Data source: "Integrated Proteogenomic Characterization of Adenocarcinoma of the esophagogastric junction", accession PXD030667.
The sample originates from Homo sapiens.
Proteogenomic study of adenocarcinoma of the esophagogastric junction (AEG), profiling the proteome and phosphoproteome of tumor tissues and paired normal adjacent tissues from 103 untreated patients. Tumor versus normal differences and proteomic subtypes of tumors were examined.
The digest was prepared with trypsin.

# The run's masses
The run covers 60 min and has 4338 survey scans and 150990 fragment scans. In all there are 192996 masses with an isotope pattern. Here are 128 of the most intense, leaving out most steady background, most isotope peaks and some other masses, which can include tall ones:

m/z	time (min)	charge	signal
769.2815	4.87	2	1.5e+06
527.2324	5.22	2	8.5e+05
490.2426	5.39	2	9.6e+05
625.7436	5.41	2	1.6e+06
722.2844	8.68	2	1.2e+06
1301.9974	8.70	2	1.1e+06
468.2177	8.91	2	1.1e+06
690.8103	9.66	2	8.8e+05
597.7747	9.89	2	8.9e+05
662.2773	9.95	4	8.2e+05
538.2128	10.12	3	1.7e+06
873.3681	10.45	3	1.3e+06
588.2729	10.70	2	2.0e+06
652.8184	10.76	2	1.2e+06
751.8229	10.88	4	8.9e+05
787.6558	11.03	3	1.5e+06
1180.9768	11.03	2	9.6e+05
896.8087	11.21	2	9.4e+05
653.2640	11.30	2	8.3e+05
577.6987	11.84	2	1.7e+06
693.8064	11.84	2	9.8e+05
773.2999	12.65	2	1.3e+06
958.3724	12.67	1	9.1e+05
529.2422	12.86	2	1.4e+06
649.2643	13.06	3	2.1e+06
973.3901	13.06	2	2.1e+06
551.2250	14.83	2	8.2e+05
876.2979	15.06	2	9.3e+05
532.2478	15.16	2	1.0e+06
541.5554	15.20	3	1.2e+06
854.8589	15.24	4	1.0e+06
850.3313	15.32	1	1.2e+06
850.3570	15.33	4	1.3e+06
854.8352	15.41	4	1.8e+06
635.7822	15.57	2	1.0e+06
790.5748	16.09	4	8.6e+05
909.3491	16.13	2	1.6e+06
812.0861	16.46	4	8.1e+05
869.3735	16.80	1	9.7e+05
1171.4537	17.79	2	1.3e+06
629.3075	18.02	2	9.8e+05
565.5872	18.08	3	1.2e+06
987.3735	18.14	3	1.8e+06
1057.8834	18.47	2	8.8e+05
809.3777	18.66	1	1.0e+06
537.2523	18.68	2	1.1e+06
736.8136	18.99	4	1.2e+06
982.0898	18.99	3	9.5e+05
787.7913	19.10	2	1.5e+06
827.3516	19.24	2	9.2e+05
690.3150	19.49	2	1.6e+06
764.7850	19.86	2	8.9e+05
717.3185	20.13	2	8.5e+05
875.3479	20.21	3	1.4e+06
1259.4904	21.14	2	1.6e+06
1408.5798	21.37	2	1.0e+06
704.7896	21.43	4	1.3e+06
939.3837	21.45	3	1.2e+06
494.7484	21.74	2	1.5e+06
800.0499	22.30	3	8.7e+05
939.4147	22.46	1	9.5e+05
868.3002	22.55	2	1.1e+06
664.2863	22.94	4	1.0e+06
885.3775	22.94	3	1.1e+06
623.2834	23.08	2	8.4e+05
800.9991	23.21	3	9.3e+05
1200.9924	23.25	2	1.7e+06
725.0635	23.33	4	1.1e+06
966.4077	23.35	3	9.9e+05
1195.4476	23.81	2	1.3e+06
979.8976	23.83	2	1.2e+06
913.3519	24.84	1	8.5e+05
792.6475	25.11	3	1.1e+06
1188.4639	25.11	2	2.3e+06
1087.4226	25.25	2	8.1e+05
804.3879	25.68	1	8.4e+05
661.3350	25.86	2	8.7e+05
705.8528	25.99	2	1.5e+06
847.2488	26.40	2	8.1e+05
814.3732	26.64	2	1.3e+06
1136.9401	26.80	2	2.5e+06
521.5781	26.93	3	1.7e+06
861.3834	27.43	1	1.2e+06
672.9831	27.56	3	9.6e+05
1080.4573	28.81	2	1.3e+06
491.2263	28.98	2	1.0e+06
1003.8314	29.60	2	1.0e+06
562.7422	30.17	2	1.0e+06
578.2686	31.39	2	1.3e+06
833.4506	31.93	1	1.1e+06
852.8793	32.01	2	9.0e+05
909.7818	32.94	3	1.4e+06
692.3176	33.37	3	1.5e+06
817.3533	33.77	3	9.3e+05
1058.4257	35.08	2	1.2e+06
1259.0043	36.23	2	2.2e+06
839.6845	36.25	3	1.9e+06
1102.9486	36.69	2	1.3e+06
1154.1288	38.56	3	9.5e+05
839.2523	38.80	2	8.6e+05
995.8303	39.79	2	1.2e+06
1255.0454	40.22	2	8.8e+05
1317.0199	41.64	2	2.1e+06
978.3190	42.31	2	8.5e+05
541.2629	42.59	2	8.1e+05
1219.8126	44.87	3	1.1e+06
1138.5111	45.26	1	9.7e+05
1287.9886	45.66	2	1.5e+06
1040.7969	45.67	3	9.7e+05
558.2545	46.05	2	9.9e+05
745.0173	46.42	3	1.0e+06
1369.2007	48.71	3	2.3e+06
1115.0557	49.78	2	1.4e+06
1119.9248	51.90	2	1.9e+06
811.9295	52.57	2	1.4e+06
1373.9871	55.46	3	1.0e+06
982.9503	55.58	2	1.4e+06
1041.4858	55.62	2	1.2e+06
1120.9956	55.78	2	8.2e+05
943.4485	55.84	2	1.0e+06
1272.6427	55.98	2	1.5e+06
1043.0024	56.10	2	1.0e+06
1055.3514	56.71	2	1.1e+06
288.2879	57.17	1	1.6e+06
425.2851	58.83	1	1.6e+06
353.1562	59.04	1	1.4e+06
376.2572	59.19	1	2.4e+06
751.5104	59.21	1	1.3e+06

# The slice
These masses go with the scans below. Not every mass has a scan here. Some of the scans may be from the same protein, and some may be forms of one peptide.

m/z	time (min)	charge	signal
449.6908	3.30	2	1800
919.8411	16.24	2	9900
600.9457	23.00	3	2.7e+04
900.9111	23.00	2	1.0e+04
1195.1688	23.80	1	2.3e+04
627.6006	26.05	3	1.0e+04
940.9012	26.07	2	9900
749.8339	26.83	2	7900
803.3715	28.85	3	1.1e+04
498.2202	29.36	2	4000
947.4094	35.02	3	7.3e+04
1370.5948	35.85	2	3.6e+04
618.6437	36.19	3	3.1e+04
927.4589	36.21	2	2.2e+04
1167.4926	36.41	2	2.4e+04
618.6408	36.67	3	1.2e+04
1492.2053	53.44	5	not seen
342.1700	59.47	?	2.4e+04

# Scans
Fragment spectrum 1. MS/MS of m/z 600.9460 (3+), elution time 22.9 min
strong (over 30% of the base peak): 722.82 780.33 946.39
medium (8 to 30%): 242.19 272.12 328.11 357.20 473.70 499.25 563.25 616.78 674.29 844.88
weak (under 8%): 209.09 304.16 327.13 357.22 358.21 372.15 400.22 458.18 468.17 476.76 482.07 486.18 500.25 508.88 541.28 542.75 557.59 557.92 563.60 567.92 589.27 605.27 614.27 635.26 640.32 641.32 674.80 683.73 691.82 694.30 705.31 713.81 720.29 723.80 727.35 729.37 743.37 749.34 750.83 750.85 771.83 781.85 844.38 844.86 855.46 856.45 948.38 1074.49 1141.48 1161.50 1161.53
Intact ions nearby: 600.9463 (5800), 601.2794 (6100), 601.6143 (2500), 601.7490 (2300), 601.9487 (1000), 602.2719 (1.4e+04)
Annotation: 304.16 (y2+), 605.27 (y4+), 720.29 (y5+), 946.39 (y7+), 473.70 (y7++), 1074.49 (y8+), 1161.53 (y9+), 616.78 (y10++), 674.29 (y11++), 722.82 (y12++), 780.33 (y13++), 844.38 (y14++), 563.25 (y14+++), 242.19 (b2+), 640.32 (b6+), 727.35 (b7+), 855.46 (b8+), 476.76 (b9++), 541.28 (b10++), 691.82 (b12++), 749.34 (b13++), 713.81 (y12-H2O++), 771.83 (y13-NH3++), 328.11 (int(DPD)), 499.25 (int(PDASK)), 844.88 (y14++ iso1)
Peptide call: IKDPDASKPEDWDER
Reliability: firm, 99%
Also possible: none in contention

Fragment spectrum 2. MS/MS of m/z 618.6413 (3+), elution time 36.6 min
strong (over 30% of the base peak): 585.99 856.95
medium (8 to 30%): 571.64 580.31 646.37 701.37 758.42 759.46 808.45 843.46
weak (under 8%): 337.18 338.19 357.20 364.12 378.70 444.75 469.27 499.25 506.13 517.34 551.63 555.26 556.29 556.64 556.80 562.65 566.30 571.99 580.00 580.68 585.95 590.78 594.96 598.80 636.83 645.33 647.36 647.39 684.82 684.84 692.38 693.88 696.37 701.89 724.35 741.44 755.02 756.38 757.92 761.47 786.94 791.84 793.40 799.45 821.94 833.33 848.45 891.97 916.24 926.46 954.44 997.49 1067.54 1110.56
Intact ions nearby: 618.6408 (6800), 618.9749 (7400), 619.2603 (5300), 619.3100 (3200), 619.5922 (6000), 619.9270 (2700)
Annotation: 517.34 (y4+), 646.37 (y5+), 759.46 (y6+), 444.75 (y7++), 701.37 (y11++), 757.92 (y12++), 808.45 (y13++), 594.96 (y14+++), 741.44 (y6-H2O+), 692.38 (y11-H2O++), 799.45 (y13-H2O++), 997.49 (b9-H3PO4+), 499.25 (b9-H3PO4++), 1110.56 (b10-H3PO4+), 684.84 (b12-H3PO4++), 585.99 (parent-H3PO4+++)
Peptide call: AS(+79.97)TLLRDEELEEIKK
Reliability: good, 90%
Also possible: AST(+79.97)LLRDEELEEIKK (speculative, 5%)
The doubt is over which residue is modified.

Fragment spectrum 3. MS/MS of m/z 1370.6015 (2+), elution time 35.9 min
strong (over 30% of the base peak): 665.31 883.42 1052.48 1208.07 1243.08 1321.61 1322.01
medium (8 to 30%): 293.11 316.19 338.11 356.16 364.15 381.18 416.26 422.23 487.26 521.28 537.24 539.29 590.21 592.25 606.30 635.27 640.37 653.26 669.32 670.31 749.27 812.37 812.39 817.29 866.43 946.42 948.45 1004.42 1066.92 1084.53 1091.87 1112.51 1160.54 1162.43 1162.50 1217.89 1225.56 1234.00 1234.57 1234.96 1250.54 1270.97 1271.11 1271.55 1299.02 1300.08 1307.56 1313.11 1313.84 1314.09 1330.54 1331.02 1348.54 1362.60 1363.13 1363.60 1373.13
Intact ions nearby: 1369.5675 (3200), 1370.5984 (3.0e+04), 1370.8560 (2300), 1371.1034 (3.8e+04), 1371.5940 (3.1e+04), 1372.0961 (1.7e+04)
Annotation: 422.23 (y4+), 537.24 (y5+), 665.31 (y6+), 812.37 (y7+), 883.42 (y8+), 1225.56 (y11+), 1362.60 (y12+), 1052.48 (y20++), 1208.07 (y23++), 1307.56 (b13+), 1243.08 (y24-NH3++), 539.29 (b6-H3PO4+), 1004.42 (b10-H2O+), 1112.51 (b12-H3PO4+), 1321.61 (parent-H3PO4++), 1363.60 (y12+ iso1)
Peptide call: S(+79.97)ASPTIEAQGTSPAHDNIAFQDSTSK
Reliability: fair, 75%
Also possible: SAS(+79.97)PTIEAQGTSPAHDNIAFQDSTSK (speculative, 10%)
The doubt is over which residue is modified.

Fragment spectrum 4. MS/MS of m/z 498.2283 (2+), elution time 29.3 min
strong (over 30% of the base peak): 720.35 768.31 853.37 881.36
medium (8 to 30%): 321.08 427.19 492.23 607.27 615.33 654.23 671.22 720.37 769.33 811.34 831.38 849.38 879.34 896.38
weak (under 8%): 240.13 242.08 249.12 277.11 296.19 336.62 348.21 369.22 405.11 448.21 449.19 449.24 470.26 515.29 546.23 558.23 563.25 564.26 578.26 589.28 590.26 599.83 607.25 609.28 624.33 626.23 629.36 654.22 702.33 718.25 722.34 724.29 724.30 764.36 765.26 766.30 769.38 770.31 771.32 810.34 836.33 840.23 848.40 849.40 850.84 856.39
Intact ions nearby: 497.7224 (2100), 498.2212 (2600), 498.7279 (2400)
Annotation: none
Peptide call: no reliable match

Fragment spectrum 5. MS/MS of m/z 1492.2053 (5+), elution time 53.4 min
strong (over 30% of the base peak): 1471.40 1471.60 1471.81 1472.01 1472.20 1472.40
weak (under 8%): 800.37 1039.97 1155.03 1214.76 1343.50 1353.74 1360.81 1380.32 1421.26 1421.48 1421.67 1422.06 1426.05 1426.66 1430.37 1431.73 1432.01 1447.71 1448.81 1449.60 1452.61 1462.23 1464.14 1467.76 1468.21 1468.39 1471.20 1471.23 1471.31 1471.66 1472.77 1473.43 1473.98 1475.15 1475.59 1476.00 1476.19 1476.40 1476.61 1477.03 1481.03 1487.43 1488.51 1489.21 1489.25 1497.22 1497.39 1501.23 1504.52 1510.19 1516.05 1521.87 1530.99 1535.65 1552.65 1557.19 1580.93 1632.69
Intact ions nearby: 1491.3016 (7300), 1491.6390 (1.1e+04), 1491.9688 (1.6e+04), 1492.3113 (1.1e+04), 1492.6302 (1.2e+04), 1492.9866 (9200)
Annotation: none
Peptide call: unassigned

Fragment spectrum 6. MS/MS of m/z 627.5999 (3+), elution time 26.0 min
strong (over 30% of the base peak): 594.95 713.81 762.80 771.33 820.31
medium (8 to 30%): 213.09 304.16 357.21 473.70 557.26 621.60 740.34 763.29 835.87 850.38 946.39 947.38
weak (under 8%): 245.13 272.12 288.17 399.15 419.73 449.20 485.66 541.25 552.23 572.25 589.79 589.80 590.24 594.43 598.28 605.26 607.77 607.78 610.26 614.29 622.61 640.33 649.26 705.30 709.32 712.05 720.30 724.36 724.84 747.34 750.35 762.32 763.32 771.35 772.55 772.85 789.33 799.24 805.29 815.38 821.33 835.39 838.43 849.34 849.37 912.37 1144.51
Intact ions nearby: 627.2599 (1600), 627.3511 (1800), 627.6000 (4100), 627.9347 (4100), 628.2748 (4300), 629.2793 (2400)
Compared with scan 1, this peptide measures about 79.96 Da heavier. The peaks in common include scan 1's b6+, y2+, y4+, y5+, y7+ and y7++. Moved by the same mass, divided by the ion's charge: scan 1's b13++ to 789.33, y12++ to 762.80, y13++ to 820.31.
Annotation: 304.16 (y2+), 605.26 (y4+), 720.30 (y5+), 849.34 (y6+), 946.39 (y7+), 473.70 (y7++), 762.80 (y12++), 820.31 (y13++), 357.21 (b3+), 640.33 (b6+), 789.33 (b13++), 607.77 (y10-H3PO4++), 713.81 (y12-H3PO4++), 771.33 (y13-H3PO4++), 835.39 (y14-H3PO4++), 1144.51 (b10-NH3+), 572.25 (b10-H2O++), 589.79 (b11-H3PO4++), 740.34 (b13-H3PO4++), 594.95 (parent-H3PO4+++), 621.60 (parent-H2O+++), 213.09 (int(DP)), 399.15 (int(DPDA))
Peptide call: IKDPDAS(+79.97)KPEDWDER
Reliability: firm, 99%
Also possible: none in contention

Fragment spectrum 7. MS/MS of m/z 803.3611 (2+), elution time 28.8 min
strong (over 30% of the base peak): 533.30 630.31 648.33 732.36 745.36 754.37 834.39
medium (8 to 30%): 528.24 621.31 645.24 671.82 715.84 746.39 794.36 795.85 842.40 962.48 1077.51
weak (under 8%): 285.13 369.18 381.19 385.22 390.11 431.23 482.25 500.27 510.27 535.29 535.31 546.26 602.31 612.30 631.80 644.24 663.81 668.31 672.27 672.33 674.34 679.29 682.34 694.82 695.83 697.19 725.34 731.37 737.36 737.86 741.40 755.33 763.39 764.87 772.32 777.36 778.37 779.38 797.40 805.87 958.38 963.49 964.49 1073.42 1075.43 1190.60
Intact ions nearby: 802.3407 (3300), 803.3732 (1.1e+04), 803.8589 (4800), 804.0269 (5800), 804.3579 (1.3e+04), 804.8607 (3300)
Annotation: 533.30 (y5+), 648.33 (y6+), 777.36 (y7+), 834.39 (y8+), 962.48 (y9+), 1077.51 (y10+), 1190.60 (y11+), 644.24 (b5+), 772.32 (b6+), 958.38 (b8+), 1073.42 (b9+), 630.31 (y6-H2O+), 431.23 (b4-H3PO4+), 546.26 (b5-H3PO4+), 674.34 (b6-H3PO4+), 731.37 (b7-H3PO4+), 754.37 (parent-H3PO4++), 794.36 (parent-H2O++)
Peptide call: FT(+79.97)SLDKGEN(+0.98)GTLSR
Reliability: fair, 70%
Also possible: none in contention

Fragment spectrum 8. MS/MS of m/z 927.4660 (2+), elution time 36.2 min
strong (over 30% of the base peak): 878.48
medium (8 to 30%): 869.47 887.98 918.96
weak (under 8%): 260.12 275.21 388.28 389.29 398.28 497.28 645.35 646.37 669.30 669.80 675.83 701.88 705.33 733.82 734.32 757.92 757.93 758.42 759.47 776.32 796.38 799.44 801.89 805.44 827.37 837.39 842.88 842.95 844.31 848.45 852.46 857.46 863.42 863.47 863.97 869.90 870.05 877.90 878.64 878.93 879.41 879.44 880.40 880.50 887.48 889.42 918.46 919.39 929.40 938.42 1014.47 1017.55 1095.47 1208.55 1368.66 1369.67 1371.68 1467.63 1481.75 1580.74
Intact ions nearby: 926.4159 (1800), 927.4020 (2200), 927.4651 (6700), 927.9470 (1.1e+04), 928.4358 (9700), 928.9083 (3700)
Same neutral mass as scan 2, in a different charge state and at about the same time. A modification may sit on another residue here, which would move the fragments between the two sites. Recurring here: that scan's y5+, y6+ and y12++.
Annotation: 275.21 (y2+), 646.37 (y5+), 759.47 (y6+), 1017.55 (y8+), 757.92 (y12++), 837.39 (b7+), 1095.47 (b9+), 1208.55 (b10+), 669.30 (b11++), 733.82 (b12++), 799.44 (y13-H3PO4++), 842.95 (y14-H3PO4++), 705.33 (b6-NH3+), 1368.66 (b12-H3PO4+), 1481.75 (b13-H3PO4+), 805.44 (b14-H3PO4++), 878.48 (parent-H3PO4++), 918.46 (parent-H2O++), 918.96 (parent-NH3++), 669.80 (b11++ iso1), 734.32 (b12++ iso1), 758.42 (y12++ iso1), 1369.67 (b12-H3PO4+ iso1)
Peptide call: AST(+79.97)LLRDEELEEIKK
Reliability: good, 90%
Also possible: AS(+79.97)TLLRDEELEEIKK (speculative, 5%)
The doubt is over which residue is modified.

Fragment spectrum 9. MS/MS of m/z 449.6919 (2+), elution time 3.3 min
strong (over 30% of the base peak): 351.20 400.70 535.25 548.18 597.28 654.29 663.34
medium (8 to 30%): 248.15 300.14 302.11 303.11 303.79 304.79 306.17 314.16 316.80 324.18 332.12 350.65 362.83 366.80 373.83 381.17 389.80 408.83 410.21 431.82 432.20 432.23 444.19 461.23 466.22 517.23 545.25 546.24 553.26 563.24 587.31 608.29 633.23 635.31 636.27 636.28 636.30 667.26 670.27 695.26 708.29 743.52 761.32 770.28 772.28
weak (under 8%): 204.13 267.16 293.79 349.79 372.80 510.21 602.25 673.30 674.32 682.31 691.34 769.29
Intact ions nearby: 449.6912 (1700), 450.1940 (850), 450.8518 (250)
Annotation: 204.13 (y2+), 351.20 (y3+), 466.22 (y4+), 633.23 (y5+), 761.32 (y6+), 381.17 (y6++), 548.18 (b4+), 695.26 (b5+), 535.25 (y5-H3PO4+), 663.34 (y6-H3PO4+), 248.15 (b2-H2O+), 597.28 (b5-H3PO4+), 654.29 (b6-H3PO4+), 400.70 (parent-H3PO4++)
Peptide call: HKS(+79.97)DFGK
Reliability: firm, 99%
Also possible: none in contention

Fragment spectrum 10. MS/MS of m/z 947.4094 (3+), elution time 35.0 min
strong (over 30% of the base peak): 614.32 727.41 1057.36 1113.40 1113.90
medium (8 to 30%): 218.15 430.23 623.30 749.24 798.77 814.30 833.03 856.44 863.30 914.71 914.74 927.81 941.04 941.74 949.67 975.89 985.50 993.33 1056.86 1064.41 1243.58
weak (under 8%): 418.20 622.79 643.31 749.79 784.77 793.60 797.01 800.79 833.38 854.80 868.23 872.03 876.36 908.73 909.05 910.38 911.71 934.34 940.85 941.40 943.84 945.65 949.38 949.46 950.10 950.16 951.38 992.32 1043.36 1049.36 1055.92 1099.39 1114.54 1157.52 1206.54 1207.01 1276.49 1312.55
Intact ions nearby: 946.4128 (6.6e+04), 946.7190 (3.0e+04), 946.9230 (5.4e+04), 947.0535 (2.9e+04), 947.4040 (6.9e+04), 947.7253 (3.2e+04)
Annotation: 218.15 (y2+), 430.23 (y4+), 833.03 (y21+++), 910.38 (b15++), 914.74 (parent-H3PO4+++), 941.40 (parent-H2O+++), 941.74 (parent-NH3+++)
Peptide call: IDDPTDS(+79.97)KPEDWDKPEHIPDPDAK
Reliability: speculative, 35%
Also possible: IDDPT(+79.97)DSKPEDWDKPEHIPDPDAK (speculative, 20%)
The doubt is over which residue is modified.

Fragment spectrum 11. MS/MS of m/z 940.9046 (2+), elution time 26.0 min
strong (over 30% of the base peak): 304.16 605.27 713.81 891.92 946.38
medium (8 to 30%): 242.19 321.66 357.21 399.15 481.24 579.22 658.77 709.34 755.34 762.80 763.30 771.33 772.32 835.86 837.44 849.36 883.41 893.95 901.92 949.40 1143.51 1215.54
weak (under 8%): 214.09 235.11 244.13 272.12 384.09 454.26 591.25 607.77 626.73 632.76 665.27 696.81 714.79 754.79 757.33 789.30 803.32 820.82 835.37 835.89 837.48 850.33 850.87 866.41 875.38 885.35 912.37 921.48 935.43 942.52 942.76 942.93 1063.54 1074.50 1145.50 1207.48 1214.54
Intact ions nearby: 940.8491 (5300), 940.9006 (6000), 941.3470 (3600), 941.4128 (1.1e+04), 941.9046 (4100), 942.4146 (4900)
Same neutral mass as scan 6, at another charge and at about the same time. The peaks in common include scan 6's b3+, y2+, y4+, y7+ and y12++.
Annotation: 304.16 (y2+), 605.27 (y4+), 946.38 (y7+), 1074.50 (y8+), 762.80 (y12++), 242.19 (b2+), 357.21 (b3+), 935.43 (b8+), 1214.54 (y10-H3PO4+), 607.77 (y10-H3PO4++), 713.81 (y12-H3PO4++), 771.33 (y13-H3PO4++), 835.37 (y14-H3PO4++), 709.34 (b7-H3PO4+), 789.30 (b7-H2O+), 837.44 (b8-H3PO4+), 1063.54 (b10-H3PO4+), 1143.51 (b10-H2O+), 891.92 (parent-H3PO4++), 399.15 (int(DPDA)), 763.30 (y12++ iso1), 835.86 (y14-H3PO4++ iso1), 1215.54 (y10-H3PO4+ iso1)
Peptide call: IKDPDAS(+79.97)KPEDWDER
Reliability: firm, 99%
Also possible: none in contention

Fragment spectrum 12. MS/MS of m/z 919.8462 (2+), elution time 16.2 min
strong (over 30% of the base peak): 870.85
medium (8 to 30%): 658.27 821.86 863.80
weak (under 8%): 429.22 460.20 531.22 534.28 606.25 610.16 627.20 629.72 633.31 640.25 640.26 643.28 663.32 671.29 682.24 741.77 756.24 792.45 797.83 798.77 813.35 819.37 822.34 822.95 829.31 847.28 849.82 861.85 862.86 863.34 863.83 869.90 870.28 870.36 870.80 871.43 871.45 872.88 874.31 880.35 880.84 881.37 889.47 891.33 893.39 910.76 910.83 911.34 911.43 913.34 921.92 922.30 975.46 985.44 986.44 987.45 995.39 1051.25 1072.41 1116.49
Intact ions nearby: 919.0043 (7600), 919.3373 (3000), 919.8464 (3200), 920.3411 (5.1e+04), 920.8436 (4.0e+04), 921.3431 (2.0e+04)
Annotation: 633.31 (y5+), 819.37 (y7+), 460.20 (b4+), 627.20 (b5+), 756.24 (b6+), 985.44 (y9-H3PO4+), 610.16 (b5-NH3+), 658.27 (b6-H3PO4+), 922.30 (b8-H3PO4+), 870.85 (parent-H3PO4++), 910.83 (parent-H2O++), 911.34 (parent-NH3++), 986.44 (y9-H3PO4+ iso1)
Peptide call: TKDDS(+79.97)EPS(+79.97)GEETVER
Reliability: good, 85%
Also possible: none in contention

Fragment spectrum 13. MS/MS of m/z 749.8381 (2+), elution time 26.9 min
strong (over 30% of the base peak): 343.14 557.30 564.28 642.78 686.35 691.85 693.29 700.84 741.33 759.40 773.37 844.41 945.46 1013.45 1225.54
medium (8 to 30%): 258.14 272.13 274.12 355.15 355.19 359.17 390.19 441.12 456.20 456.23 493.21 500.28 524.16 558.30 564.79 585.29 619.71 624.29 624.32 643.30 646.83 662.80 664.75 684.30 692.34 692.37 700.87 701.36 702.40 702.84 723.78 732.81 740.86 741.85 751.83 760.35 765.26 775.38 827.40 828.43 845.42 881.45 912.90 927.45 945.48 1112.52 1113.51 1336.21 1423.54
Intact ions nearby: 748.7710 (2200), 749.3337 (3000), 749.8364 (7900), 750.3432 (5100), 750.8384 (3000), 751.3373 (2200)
Annotation: 500.28 (y4+), 557.30 (y5+), 686.35 (y6+), 773.37 (y7+), 844.41 (y8+), 945.46 (y9+), 1225.54 (y11+), 693.29 (y12++), 274.12 (b2+), 441.12 (b3+), 258.14 (y2-NH3+), 927.45 (y9-H2O+), 564.28 (y11-H3PO4++), 343.14 (b3-H3PO4+), 456.23 (b4-H3PO4+), 700.84 (parent-H3PO4++)
Peptide call: IC(+57.02)S(+79.97)LTASEGPQQK
Reliability: firm, 99%
Also possible: none in contention

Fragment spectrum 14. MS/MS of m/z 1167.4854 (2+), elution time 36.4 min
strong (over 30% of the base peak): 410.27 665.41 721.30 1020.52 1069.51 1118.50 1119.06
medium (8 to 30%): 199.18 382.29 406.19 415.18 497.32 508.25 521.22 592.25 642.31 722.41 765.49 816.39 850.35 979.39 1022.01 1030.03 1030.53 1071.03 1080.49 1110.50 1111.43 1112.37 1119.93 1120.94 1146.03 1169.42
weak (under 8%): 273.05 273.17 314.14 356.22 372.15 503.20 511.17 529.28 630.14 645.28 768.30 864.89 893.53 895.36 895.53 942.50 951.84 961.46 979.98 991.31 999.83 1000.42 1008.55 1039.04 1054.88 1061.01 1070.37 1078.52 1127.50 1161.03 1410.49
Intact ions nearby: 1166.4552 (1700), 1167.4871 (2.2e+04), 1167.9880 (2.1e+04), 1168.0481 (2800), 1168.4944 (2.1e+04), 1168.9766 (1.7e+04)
Annotation: none
Peptide call: unknown

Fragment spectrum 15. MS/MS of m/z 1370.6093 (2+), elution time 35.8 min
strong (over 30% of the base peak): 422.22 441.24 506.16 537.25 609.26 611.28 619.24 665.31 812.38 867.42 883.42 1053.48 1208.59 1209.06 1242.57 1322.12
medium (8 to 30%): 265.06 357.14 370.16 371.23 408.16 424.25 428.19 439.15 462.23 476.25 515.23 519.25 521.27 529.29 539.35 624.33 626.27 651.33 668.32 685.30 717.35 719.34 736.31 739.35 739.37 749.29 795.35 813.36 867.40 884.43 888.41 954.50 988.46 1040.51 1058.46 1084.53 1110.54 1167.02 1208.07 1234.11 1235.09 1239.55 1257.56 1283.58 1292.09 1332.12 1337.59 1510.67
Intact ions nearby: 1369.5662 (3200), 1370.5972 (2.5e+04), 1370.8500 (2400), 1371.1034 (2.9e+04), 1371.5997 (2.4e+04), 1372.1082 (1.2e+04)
Annotation: 422.22 (y4+), 537.25 (y5+), 665.31 (y6+), 812.38 (y7+), 883.42 (y8+), 1110.54 (y10+), 717.35 (y13++), 888.41 (y17++), 1208.07 (y23++), 519.25 (y5-H2O+), 795.35 (y7-NH3+), 1242.57 (y24-H2O++), 506.16 (b5-H2O+), 619.24 (b6-H2O+), 668.32 (b7-H3PO4+), 739.37 (b8-H3PO4+), 867.42 (b9-H3PO4+), 441.24 (int(PTIE))
Peptide call: S(+79.97)ASPTIEAQGTSPAHDNIAFQDSTSK
Reliability: tentative, 50%
Also possible: SAS(+79.97)PTIEAQGTSPAHDNIAFQDSTSK (tentative, 40%)
The doubt is over which residue is modified.

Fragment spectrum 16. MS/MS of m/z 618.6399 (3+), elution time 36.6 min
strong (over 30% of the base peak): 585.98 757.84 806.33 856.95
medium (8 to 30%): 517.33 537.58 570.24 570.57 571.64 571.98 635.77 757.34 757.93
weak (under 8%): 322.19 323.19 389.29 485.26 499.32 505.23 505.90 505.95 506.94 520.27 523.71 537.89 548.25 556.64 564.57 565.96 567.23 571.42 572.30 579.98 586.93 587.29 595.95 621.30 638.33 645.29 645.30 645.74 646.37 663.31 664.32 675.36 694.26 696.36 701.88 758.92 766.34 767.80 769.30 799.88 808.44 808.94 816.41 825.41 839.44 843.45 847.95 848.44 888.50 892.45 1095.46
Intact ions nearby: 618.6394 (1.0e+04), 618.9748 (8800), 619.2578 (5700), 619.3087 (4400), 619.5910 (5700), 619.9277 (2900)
Same precursor as scan 2 and at about the same time. The peaks in common include that scan's y4+, y5+ and y13++.
Annotation: 517.33 (y4+), 646.37 (y5+), 888.50 (y7+), 808.44 (y13++), 1095.46 (b9+), 499.32 (y4-H2O+), 548.25 (b5-H2O+), 585.98 (parent-H3PO4+++), 485.26 (int(LEEI))
Peptide call: AS(+79.97)TLLRDEELEEIKK
Reliability: fair, 80%
Also possible: AST(+79.97)LLRDEELEEIKK (speculative, 10%)
The doubt is over which residue is modified.

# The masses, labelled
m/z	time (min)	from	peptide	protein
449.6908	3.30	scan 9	HKS(+79.97)DFGK	CALR
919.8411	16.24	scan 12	TKDDS(+79.97)EPS(+79.97)GEETVER	IRAG2
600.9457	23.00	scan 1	IKDPDASKPEDWDER	CALR
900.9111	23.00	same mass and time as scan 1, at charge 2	IKDPDASKPEDWDER	CALR
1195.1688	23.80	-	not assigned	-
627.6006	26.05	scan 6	IKDPDAS(+79.97)KPEDWDER	CALR
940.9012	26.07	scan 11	IKDPDAS(+79.97)KPEDWDER	CALR
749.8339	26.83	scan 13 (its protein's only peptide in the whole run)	IC(+57.02)S(+79.97)LTASEGPQQK	SSPN (rests on one peptide)
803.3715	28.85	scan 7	FT(+79.97)SLDKGEN(+0.98)GTLSR (uncertain)	CHP1, if the peptide is right
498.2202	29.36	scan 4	not assigned	-
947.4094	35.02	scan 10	IDDPTDS(+79.97)KPEDWDKPEHIPDPDAK (only a guess)	CALR, if the peptide is right
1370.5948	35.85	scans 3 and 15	S(+79.97)ASPTIEAQGTSPAHDNIAFQDSTSK (site uncertain)	IRAG2
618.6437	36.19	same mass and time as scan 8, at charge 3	AST(+79.97)LLRDEELEEIKK (site uncertain)	CHP1
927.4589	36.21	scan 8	AST(+79.97)LLRDEELEEIKK (site uncertain)	CHP1
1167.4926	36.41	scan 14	not assigned	-
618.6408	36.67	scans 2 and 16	AS(+79.97)TLLRDEELEEIKK (site uncertain)	CHP1
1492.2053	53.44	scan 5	not assigned	-
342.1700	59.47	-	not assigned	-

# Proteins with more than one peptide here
- Scans 1, 6, 9 and 11: 2 peptides of Calreticulin (CALR, P27797). These scans cover residues 42-48 and 208-222 of its 417 residues. Scan 10 may belong here too.
- Scans 3, 12 and 15: 2 peptides of Inositol 1,4,5-triphosphate receptor associated 2 (IRAG2, Q12912). These scans cover residues 129-154 and 440-454 of its 555 residues.